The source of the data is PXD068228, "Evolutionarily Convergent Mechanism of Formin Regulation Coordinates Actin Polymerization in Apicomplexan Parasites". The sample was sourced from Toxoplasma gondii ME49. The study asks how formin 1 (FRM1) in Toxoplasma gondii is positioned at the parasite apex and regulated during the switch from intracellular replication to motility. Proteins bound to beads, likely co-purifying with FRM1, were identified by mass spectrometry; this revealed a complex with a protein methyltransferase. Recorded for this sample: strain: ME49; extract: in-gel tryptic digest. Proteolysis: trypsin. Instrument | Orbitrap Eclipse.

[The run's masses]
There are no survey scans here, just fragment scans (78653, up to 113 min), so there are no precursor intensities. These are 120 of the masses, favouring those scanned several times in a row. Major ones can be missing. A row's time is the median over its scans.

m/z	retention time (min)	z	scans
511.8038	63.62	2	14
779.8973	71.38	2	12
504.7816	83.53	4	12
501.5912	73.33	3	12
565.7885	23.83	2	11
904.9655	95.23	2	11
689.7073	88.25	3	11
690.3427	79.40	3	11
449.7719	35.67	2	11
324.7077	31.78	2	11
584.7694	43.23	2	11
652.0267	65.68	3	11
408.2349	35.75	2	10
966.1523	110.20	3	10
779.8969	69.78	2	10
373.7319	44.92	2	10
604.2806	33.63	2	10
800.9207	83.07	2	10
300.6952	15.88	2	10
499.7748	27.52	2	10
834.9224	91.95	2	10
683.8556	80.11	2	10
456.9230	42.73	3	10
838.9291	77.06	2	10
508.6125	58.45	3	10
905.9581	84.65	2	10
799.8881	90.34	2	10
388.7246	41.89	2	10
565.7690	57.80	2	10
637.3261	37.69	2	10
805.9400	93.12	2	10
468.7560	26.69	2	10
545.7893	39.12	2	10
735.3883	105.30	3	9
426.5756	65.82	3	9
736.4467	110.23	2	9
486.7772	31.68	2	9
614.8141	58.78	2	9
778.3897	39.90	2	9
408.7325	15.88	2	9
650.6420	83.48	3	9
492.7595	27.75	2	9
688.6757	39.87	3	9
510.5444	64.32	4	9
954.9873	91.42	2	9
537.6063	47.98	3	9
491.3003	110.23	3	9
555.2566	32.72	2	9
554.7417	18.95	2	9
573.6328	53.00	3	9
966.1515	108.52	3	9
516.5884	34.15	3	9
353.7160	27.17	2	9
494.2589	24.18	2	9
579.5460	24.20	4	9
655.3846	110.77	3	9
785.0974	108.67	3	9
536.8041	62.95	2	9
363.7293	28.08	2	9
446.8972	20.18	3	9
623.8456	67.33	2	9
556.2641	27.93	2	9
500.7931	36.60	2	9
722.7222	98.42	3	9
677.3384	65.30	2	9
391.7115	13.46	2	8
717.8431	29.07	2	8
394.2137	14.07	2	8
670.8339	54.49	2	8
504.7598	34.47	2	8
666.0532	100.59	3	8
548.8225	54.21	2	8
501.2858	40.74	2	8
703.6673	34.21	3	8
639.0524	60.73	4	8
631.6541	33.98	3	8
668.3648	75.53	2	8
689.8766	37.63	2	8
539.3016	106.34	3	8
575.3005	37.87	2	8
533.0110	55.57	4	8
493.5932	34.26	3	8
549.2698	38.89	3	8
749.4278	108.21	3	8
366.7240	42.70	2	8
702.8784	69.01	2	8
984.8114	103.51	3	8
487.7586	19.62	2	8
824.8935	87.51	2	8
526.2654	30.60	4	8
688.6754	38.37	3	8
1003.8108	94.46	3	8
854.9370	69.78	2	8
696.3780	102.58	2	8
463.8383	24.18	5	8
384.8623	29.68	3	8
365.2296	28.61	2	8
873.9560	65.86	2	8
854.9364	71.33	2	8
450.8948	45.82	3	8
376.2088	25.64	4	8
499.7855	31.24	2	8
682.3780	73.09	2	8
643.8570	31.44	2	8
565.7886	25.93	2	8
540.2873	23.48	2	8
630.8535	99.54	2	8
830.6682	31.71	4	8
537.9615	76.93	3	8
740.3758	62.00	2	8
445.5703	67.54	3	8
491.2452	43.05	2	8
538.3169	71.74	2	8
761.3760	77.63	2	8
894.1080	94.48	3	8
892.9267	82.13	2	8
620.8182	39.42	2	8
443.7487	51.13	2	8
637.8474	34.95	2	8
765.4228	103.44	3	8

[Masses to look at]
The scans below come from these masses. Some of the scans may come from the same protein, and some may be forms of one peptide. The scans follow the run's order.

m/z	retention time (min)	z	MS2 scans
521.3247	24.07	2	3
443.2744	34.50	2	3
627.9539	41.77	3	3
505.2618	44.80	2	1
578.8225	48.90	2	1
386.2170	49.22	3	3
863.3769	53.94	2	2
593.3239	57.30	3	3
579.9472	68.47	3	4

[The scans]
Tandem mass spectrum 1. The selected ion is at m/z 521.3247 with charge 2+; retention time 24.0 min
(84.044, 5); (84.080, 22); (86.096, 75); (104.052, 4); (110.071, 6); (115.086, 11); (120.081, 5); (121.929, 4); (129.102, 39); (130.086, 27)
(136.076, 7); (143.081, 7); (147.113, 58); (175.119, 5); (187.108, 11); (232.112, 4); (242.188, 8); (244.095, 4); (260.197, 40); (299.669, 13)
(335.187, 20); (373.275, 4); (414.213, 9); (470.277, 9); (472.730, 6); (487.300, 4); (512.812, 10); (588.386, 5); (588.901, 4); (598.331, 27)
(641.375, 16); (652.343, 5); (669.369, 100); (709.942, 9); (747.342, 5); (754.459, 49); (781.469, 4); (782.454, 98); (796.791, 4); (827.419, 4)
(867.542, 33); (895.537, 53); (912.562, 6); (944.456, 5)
Candidate: RLAEQAILK (prob. 98%)
From: RNA recognition motif-containing protein (TGME49_218600, S8G8S2)
Identified fragments: [(84.044, "imm. E-18"), (84.080, "imm. K-17"), (86.096, "imm. L/I"), (129.102, "y1-18"), (130.086, "y1-17"), (147.113, "y1"), (242.188, "y2-18"), (260.197, "y2"), (299.669, "b5(2+)"), (335.187, "b6(2+)"), (470.277, "b4"), (512.812, "precursor-17(2+)"), (598.331, "b5"), (641.375, "a6"), (652.343, "b6-17"), (669.369, "b6"), (754.459, "a7"), (782.454, "b7"), (867.542, "a8"), (895.537, "b8")]

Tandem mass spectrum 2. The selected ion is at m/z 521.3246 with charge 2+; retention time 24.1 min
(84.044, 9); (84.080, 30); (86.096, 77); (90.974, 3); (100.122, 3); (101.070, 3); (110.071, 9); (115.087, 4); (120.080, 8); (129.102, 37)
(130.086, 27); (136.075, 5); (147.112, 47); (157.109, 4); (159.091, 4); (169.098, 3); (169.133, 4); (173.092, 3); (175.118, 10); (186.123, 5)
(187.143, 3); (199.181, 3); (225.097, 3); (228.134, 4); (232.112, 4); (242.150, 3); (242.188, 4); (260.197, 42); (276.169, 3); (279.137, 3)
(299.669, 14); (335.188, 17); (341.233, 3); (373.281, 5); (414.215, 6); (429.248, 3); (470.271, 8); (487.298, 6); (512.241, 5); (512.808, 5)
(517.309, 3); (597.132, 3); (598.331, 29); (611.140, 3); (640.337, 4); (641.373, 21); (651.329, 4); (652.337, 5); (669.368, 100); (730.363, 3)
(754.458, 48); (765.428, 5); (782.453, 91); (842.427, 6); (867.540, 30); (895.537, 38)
The same precursor as scan 1 and at about the same time. Shared peaks include that scan's b5, b5(2+), b6, b6(2+), b7, b8, y1 and y2.
Candidate: RLAEQAILK (prob. 99%)
From: RNA recognition motif-containing protein (TGME49_218600, S8G8S2)
Identified fragments: [(84.044, "imm. E-18"), (84.080, "imm. K-17"), (86.096, "imm. L/I"), (101.070, "imm. Q"), (129.102, "y1-18"), (130.086, "y1-17"), (147.112, "y1"), (242.188, "y2-18"), (260.197, "y2"), (299.669, "b5(2+)"), (335.188, "b6(2+)"), (341.233, "b3"), (373.281, "y3"), (470.271, "b4"), (512.808, "precursor-17(2+)"), (598.331, "b5"), (641.373, "a6"), (652.337, "b6-17"), (669.368, "b6"), (754.458, "a7"), (765.428, "b7-17"), (782.453, "b7"), (867.540, "a8"), (895.537, "b8")]

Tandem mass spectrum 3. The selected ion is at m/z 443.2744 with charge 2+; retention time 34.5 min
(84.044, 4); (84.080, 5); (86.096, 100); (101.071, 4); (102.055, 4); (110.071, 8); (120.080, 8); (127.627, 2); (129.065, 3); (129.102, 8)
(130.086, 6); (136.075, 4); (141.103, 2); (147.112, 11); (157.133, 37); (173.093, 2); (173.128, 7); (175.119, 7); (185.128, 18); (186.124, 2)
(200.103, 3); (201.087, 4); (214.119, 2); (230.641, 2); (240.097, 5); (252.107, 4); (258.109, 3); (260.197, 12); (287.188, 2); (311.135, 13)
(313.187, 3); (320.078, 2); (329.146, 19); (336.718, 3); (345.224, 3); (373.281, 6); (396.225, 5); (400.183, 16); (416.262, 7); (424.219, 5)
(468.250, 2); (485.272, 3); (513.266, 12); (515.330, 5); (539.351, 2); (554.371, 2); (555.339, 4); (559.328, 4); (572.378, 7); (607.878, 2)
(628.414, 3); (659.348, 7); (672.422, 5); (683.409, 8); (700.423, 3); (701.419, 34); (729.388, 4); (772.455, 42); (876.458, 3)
Against scan 2, this peptide measures about 156.10 Da lighter. Recurring here: scan 2's y1, y2 and y3. Moved by the same mass: that scan's b3 to 185.128 (b2 here), b6 to 513.266 (b5 here).
Candidate: LAEQAILK (prob. 99%)
From: RNA recognition motif-containing protein (TGME49_218600, S8G8S2)
Identified fragments: [(84.044, "imm. E-18"), (84.080, "imm. K-17"), (86.096, "imm. L/I"), (101.071, "imm. Q"), (102.055, "imm. E"), (129.102, "y1-18"), (130.086, "y1-17"), (147.112, "y1"), (157.133, "a2"), (173.093, "AE-28 internal"), (185.128, "b2"), (200.103, "QA internal"), (201.087, "AE internal"), (240.097, "EQ-18 internal"), (258.109, "EQ internal"), (260.197, "y2"), (311.135, "AEQ-18 internal"), (313.187, "QAI internal"), (329.146, "AEQ internal"), (373.281, "y3"), (400.183, "AEQA internal"), (424.219, "b4-18"), (485.272, "a5"), (513.266, "b5"), (572.378, "y5"), (683.409, "y6-18"), (701.419, "y6"), (772.455, "y7")]

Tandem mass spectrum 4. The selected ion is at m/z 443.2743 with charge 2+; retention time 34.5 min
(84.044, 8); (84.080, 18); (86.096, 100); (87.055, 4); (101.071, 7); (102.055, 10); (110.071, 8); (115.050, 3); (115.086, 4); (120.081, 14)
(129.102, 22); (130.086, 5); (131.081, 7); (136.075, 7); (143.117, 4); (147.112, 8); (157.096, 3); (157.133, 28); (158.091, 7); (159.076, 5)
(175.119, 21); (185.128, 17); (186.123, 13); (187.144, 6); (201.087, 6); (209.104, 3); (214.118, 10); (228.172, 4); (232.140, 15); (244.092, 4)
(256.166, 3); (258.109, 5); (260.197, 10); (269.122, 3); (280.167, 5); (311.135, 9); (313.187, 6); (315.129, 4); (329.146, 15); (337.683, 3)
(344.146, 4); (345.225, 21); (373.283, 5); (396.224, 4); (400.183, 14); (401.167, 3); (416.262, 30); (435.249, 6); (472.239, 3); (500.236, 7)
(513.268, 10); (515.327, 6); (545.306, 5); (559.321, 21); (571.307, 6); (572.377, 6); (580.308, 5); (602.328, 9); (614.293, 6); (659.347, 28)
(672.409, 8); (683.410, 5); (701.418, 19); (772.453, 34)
Same precursor as scan 3 and at about the same time. Recurring here: scan 3's b2, b5, y1, y2, y3, y5, y6 and y7.
Candidate: LAEQAILK (prob. 99%)
From: RNA recognition motif-containing protein (TGME49_218600, S8G8S2)
Identified fragments: [(84.044, "imm. E-18"), (84.080, "imm. K-17"), (86.096, "imm. L/I"), (101.071, "imm. Q"), (102.055, "imm. E"), (129.102, "y1-18"), (130.086, "y1-17"), (147.112, "y1"), (157.133, "a2"), (185.128, "b2"), (260.197, "y2"), (311.135, "AEQ-18 internal"), (313.187, "QAI internal"), (329.146, "AEQ internal"), (373.283, "y3"), (400.183, "AEQA internal"), (513.268, "b5"), (572.377, "y5"), (683.410, "y6-18"), (701.418, "y6"), (772.453, "y7")]

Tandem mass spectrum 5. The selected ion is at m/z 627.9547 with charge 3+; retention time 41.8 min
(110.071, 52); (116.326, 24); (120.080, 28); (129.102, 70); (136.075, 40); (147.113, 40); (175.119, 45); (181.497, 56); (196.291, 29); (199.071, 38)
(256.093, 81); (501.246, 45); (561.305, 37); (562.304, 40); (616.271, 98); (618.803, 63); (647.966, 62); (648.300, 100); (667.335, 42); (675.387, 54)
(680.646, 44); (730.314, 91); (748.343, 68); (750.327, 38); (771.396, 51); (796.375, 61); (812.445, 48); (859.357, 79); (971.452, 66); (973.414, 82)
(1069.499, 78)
Candidate: RSEQDNENLEDEYLK (prob. 99%)
From: RNA recognition motif-containing protein (TGME49_218600, S8G8S2)
Identified fragments: [(129.102, "y1-18"), (136.075, "imm. Y"), (147.113, "y1"), (501.246, "b4"), (616.271, "b5"), (667.335, "y5"), (730.314, "b6"), (796.375, "y6"), (859.357, "b7")]

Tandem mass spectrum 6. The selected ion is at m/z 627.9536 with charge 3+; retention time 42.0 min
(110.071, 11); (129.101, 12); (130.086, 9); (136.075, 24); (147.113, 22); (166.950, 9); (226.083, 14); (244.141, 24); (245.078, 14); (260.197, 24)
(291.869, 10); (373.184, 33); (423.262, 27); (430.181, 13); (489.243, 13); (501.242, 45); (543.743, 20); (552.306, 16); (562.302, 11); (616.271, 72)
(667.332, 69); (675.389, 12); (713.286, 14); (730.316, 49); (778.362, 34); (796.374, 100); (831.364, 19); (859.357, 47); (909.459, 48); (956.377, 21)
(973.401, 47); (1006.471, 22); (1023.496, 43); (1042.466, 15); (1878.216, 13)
The same precursor as scan 5 and at about the same time. Shared peaks include scan 5's b4, b5, b6, b7, y1, y5 and y6.
Candidate: RSEQDNENLEDEYLK (prob. 99%)
From: RNA recognition motif-containing protein (TGME49_218600, S8G8S2)
Identified fragments: [(129.101, "y1-18"), (130.086, "y1-17"), (136.075, "imm. Y"), (147.113, "y1"), (244.141, "b2"), (245.078, "ED internal"), (260.197, "y2"), (373.184, "b3"), (423.262, "y3"), (430.181, "b7(2+)"), (501.242, "b4"), (543.743, "b9(2+)"), (552.306, "y4"), (616.271, "b5"), (667.332, "y5"), (713.286, "b6-17"), (730.316, "b6"), (778.362, "y6-18"), (796.374, "y6"), (831.364, "a7"), (859.357, "b7"), (909.459, "y7"), (956.377, "b8-17"), (973.401, "b8"), (1006.471, "y8-17"), (1023.496, "y8")]

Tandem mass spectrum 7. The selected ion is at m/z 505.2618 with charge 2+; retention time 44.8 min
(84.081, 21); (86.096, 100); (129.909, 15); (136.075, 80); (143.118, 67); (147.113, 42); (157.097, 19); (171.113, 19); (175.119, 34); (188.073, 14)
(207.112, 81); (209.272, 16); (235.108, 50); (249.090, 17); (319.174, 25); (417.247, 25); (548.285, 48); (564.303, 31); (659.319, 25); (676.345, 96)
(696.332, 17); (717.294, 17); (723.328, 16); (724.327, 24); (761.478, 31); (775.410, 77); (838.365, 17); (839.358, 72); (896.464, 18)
Candidate: AYVQMLER (prob. 99%)
From: RNA recognition motif-containing protein (TGME49_218600, S8G8S2)
Identified fragments: [(86.096, "imm. L/I"), (136.075, "imm. Y"), (175.119, "y1"), (207.112, "a2"), (235.108, "b2"), (417.247, "y3"), (548.285, "y4"), (659.319, "y5-17"), (676.345, "y5"), (775.410, "y6")]

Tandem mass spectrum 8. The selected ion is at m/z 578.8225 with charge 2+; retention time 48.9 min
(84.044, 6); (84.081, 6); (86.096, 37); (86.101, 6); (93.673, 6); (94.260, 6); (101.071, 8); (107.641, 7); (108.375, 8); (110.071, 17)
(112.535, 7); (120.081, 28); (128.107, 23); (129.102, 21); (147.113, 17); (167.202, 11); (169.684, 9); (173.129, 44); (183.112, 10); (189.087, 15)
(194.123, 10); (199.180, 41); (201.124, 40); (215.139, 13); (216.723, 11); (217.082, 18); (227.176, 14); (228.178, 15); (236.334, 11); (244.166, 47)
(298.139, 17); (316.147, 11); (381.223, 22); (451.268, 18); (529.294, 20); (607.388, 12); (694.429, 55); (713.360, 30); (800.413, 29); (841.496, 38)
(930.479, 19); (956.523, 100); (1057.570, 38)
Candidate: VTDFSLLHPK (prob. 99%)
From: RNA recognition motif-containing protein (TGME49_218600, S8G8S2)
Identified fragments: [(84.081, "imm. K-17"), (86.096, "imm. L/I"), (110.071, "imm. H"), (120.081, "imm. F"), (129.102, "y1-18"), (147.113, "y1"), (173.129, "a2"), (183.112, "b2-18"), (189.087, "TD-28 internal"), (199.180, "LL-28 internal"), (201.124, "b2"), (217.082, "TD internal"), (227.176, "LL internal"), (244.166, "y2"), (298.139, "b3-18"), (316.147, "b3"), (381.223, "y3"), (451.268, "SLLH internal"), (529.294, "y9(2+)"), (607.388, "y5"), (694.429, "y6"), (841.496, "y7"), (956.523, "y8"), (1057.570, "y9")]

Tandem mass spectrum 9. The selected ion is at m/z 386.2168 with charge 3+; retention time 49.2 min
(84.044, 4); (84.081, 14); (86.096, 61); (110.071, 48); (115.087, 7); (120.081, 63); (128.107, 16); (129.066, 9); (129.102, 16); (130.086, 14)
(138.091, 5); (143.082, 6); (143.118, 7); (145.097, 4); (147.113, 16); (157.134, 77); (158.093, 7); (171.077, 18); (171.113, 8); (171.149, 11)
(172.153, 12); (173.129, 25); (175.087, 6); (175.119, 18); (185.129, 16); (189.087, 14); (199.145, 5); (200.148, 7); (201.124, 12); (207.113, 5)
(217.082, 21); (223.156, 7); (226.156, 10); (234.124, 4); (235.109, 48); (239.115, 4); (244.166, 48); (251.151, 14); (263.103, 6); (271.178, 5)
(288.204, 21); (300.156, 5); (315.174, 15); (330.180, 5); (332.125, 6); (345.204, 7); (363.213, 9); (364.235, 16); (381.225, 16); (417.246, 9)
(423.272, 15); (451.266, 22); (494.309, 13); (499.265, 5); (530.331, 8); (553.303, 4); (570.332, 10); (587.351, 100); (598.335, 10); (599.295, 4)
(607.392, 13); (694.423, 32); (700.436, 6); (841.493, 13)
The same neutral mass as scan 8, at another charge and at about the same time. Recurring here: scan 8's b2, y1, y2, y3, y5, y6 and y7.
Candidate: VTDFSLLHPK (prob. 99%)
From: RNA recognition motif-containing protein (TGME49_218600, S8G8S2)
Identified fragments: [(84.081, "imm. K-17"), (86.096, "imm. L/I"), (110.071, "imm. H"), (120.081, "imm. F"), (129.102, "y1-18"), (130.086, "y1-17"), (147.113, "y1"), (173.129, "a2"), (201.124, "b2"), (226.156, "y2-18"), (244.166, "y2"), (363.213, "y3-18"), (364.235, "LLH internal"), (381.225, "y3"), (451.266, "SLLH internal"), (494.309, "y4"), (607.392, "y5"), (694.423, "y6"), (841.493, "y7")]

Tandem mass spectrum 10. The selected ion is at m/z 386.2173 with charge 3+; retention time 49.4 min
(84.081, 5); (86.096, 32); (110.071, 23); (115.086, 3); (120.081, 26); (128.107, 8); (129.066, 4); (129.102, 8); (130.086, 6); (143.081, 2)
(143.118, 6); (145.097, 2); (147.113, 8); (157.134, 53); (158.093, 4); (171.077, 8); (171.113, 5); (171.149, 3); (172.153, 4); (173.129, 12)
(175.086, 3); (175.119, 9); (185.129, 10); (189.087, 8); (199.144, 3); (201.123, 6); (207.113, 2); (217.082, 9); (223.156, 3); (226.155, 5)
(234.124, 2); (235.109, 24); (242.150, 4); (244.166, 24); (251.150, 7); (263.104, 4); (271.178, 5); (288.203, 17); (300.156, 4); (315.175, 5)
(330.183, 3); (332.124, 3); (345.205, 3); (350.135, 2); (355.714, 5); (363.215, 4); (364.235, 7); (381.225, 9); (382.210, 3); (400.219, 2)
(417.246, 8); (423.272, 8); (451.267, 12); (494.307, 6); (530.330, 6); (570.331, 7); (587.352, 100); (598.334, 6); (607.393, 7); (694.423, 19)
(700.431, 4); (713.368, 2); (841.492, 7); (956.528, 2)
Same neutral mass as scan 8, at another charge and at about the same time. The peaks in common include scan 8's b2, y1, y2, y3, y5, y6, y7 and y8.
Candidate: VTDFSLLHPK (prob. 99%)
From: RNA recognition motif-containing protein (TGME49_218600, S8G8S2)
Identified fragments: [(84.081, "imm. K-17"), (86.096, "imm. L/I"), (110.071, "imm. H"), (120.081, "imm. F"), (129.102, "y1-18"), (130.086, "y1-17"), (147.113, "y1"), (173.129, "a2"), (201.123, "b2"), (226.155, "y2-18"), (244.166, "y2"), (332.124, "DFS-18 internal"), (350.135, "DFS internal"), (363.215, "y3-18"), (364.235, "LLH internal"), (381.225, "y3"), (451.267, "SLLH internal"), (494.307, "y4"), (607.393, "y5"), (694.423, "y6"), (841.492, "y7"), (956.528, "y8")]

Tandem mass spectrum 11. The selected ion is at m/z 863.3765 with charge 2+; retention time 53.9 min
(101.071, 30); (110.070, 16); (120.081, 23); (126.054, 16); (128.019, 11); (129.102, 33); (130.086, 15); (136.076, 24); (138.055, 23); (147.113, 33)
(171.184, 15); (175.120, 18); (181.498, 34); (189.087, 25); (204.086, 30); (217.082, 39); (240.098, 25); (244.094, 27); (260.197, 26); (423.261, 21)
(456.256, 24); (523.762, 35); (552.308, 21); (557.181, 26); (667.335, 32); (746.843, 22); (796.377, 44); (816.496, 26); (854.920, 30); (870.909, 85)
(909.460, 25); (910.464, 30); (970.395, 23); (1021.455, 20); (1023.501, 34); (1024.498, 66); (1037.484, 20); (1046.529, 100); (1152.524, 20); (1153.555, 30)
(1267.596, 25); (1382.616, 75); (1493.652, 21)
Compared with scan 6, this peptide measures about 156.10 Da lighter. The peaks in common include that scan's y1, y2, y3, y4, y5, y6, y7 and y8. Moved by the same mass: that scan's b3 to 217.082 (b2 here).
Candidate: SEQDNENLEDEYLK (prob. 99%)
From: RNA recognition motif-containing protein (TGME49_218600, S8G8S2)
Identified fragments: [(101.071, "imm. Q"), (129.102, "y1-18"), (130.086, "y1-17"), (136.076, "imm. Y"), (147.113, "y1"), (189.087, "a2"), (217.082, "b2"), (260.197, "y2"), (423.261, "y3"), (552.308, "y4"), (557.181, "b5-17"), (667.335, "y5"), (796.377, "y6"), (909.460, "y7"), (1023.501, "y8")]

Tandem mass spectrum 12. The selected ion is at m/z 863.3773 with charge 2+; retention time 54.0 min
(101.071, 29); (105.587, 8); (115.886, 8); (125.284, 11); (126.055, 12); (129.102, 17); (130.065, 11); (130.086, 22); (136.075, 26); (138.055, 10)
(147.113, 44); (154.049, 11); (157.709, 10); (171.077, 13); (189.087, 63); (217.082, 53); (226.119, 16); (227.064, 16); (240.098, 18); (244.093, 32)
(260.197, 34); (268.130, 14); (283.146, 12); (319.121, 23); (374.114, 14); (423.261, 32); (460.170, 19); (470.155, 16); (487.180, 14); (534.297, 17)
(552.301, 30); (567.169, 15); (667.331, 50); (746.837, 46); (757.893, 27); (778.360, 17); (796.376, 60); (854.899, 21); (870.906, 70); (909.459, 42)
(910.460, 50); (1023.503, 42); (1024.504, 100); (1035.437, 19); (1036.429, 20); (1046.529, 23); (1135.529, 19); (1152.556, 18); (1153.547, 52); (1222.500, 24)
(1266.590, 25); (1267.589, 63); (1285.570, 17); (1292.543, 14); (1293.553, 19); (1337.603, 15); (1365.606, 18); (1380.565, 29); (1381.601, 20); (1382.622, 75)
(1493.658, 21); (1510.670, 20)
The same precursor as scan 11 and at about the same time. Shared peaks include that scan's y1, y2, y3, y4, y5, y6, y7 and y8.
Candidate: SEQDNENLEDEYLK (prob. 99%)
From: RNA recognition motif-containing protein (TGME49_218600, S8G8S2)
Identified fragments: [(101.071, "imm. Q"), (129.102, "y1-18"), (130.086, "y1-17"), (136.075, "imm. Y"), (147.113, "y1"), (189.087, "a2"), (217.082, "b2"), (260.197, "y2"), (423.261, "y3"), (460.170, "b4"), (487.180, "EQDN internal"), (534.297, "y4-18"), (552.301, "y4"), (667.331, "y5"), (746.837, "y12-17(2+)"), (778.360, "y6-18"), (796.376, "y6"), (909.459, "y7"), (1023.503, "y8"), (1135.529, "y9-17"), (1152.556, "y9"), (1266.590, "y10"), (1381.601, "y11")]

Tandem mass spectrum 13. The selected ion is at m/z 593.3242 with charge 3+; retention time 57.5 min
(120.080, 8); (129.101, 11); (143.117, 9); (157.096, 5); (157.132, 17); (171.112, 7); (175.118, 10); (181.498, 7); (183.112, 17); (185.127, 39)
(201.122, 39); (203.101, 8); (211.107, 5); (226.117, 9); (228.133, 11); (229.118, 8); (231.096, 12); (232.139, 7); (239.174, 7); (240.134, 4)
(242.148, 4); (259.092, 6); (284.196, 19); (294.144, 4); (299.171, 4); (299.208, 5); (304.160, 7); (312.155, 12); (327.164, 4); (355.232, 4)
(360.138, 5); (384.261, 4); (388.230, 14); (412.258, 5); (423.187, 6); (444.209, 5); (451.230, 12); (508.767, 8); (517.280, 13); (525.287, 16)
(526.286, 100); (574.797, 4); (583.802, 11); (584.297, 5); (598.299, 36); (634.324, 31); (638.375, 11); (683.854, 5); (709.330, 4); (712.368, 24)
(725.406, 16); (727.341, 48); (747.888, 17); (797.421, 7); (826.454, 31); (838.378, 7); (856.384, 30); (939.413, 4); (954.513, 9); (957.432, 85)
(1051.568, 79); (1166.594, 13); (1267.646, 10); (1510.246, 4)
Candidate: LAVAGVTDPQTSLHGVGR (prob. 99%)
From: RNA recognition motif-containing protein (TGME49_218600, S8G8S2)
Identified fragments: [(129.101, "GV-28 internal"), (143.117, "AV-28 internal"), (157.096, "GV internal"), (157.132, "a2"), (171.112, "AV internal"), (175.118, "y1"), (183.112, "VT-18 internal"), (185.127, "b2"), (201.122, "VT internal"), (226.117, "PQ internal"), (228.133, "VAG internal"), (232.139, "y2"), (242.148, "AVA internal"), (284.196, "b3"), (299.171, "AVAG internal"), (327.164, "PQT internal"), (355.232, "b4"), (384.261, "a5"), (388.230, "y4"), (412.258, "b5"), (517.280, "y10-18(2+)"), (525.287, "y5"), (526.286, "y10(2+)"), (574.797, "y11-18(2+)"), (583.802, "y11(2+)"), (634.324, "y12(2+)"), (638.375, "y6"), (683.854, "y13(2+)"), (712.368, "y14(2+)"), (725.406, "y7"), (747.888, "y15(2+)"), (797.421, "y16(2+)"), (826.454, "y8"), (954.513, "y9"), (1051.568, "y10"), (1166.594, "y11"), (1267.646, "y12")]
Probably mixed in: EVTEEFFER/2 at m/z 593.27, with b2 229.118, y2 304.160, y3 451.230, y4 598.299, y5 727.341, y6 856.384, y7 957.432

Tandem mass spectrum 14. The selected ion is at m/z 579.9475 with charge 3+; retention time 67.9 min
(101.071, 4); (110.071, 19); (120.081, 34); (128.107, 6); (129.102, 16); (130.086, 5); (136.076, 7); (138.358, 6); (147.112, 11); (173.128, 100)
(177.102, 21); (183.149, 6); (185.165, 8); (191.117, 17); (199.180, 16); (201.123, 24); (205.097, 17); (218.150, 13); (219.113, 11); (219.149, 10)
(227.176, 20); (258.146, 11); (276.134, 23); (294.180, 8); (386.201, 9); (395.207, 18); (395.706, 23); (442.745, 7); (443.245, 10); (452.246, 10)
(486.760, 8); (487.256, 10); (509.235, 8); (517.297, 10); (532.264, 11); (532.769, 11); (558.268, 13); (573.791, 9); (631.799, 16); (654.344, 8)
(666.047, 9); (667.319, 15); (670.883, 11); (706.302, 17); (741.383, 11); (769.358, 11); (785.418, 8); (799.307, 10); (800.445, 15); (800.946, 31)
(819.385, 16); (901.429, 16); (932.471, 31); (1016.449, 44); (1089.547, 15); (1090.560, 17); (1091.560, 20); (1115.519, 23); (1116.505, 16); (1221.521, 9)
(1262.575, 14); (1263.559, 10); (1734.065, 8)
Candidate: SLGFAFVDC(cam)SHAEVAK (prob. 99%)
From: RNA recognition motif-containing protein (TGME49_218600, S8G8S2)
Identified fragments: [(110.071, "imm. H"), (120.081, "imm. F"), (129.102, "y1-18"), (130.086, "y1-17"), (147.112, "y1"), (173.128, "a2"), (177.102, "GF-28 internal"), (191.117, "FA-28 internal"), (201.123, "b2"), (205.097, "GF internal"), (218.150, "y2"), (219.113, "FA internal"), (258.146, "b3"), (276.134, "GFA internal"), (517.297, "y5"), (558.268, "y10(2+)"), (631.799, "y11(2+)"), (667.319, "y12(2+)"), (741.383, "y7"), (769.358, "y14(2+)"), (901.429, "y8"), (1016.449, "y9"), (1115.519, "y10"), (1221.521, "b11"), (1262.575, "y11")]

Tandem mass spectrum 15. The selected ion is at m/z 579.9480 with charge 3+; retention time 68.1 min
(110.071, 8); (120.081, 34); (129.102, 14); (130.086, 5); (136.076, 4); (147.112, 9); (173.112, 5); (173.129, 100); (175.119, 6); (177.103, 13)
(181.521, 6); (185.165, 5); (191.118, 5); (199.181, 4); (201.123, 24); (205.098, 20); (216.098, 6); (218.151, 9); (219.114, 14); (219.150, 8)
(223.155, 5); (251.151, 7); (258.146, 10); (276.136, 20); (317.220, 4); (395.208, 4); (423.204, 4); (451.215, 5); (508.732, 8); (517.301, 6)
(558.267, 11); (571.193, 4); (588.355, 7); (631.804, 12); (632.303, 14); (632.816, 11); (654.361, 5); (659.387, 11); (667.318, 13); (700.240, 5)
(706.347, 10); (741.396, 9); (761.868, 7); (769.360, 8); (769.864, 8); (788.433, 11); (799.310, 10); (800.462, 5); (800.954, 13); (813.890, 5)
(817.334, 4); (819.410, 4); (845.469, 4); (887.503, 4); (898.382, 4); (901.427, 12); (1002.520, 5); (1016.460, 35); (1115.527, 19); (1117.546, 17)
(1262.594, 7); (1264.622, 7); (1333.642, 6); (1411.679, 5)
Same precursor as scan 14 and at about the same time. The peaks in common include that scan's y8, y9, y10, y10(2+), y11, y11(2+), y12(2+) and y14(2+).
Candidate: SLGFAFVDC(cam)SHAEVAK (prob. 99%)
From: RNA recognition motif-containing protein (TGME49_218600, S8G8S2)
Identified fragments: [(110.071, "imm. H"), (120.081, "imm. F"), (129.102, "y1-18"), (130.086, "y1-17"), (147.112, "y1"), (173.129, "a2"), (177.103, "GF-28 internal"), (191.118, "FA-28 internal"), (201.123, "b2"), (205.098, "GF internal"), (218.151, "y2"), (219.114, "FA internal"), (258.146, "b3"), (276.136, "GFA internal"), (317.220, "y3"), (423.204, "GFAF internal"), (451.215, "y8(2+)"), (508.732, "y9(2+)"), (517.301, "y5"), (558.267, "y10(2+)"), (631.804, "y11(2+)"), (632.303, "y11(2+) isotope"), (654.361, "y6"), (667.318, "y12(2+)"), (741.396, "y7"), (769.360, "y14(2+)"), (769.864, "y14(2+) isotope"), (819.410, "b8-18"), (901.427, "y8"), (1016.460, "y9"), (1115.527, "y10"), (1262.594, "y11"), (1333.642, "y12")]
Probably mixed in: ISQFFDDVEAGKIDR/3 at m/z 580.62, with y1 175.119, y6 659.387, y7 788.433, y8 887.503, y11 1264.622

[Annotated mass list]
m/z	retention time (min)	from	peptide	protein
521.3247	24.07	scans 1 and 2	RLAEQAILK	RNA recognition motif-containing protein (S8G8S2)
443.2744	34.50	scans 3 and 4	LAEQAILK	RNA recognition motif-containing protein (S8G8S2)
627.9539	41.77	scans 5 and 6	RSEQDNENLEDEYLK	RNA recognition motif-containing protein (S8G8S2)
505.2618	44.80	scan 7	AYVQMLER	RNA recognition motif-containing protein (S8G8S2)
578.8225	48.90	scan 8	VTDFSLLHPK	RNA recognition motif-containing protein (S8G8S2)
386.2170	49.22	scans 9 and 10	VTDFSLLHPK	RNA recognition motif-containing protein (S8G8S2)
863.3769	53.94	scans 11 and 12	SEQDNENLEDEYLK	RNA recognition motif-containing protein (S8G8S2)
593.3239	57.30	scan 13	LAVAGVTDPQTSLHGVGR	RNA recognition motif-containing protein (S8G8S2)
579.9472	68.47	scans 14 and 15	SLGFAFVDC(cam)SHAEVAK	RNA recognition motif-containing protein (S8G8S2)

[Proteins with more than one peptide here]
- Scans 1, 2, 3, 4, 5, 6, 7, 8, 9, 10, 11, 12, 13, 14 and 15: 8 peptides of RNA recognition motif-containing protein (TGME49_218600, S8G8S2). These scans cover residues 446-455, 459-467, 494-509, 573-580, 624-641 and 727-741 of its 752 residues.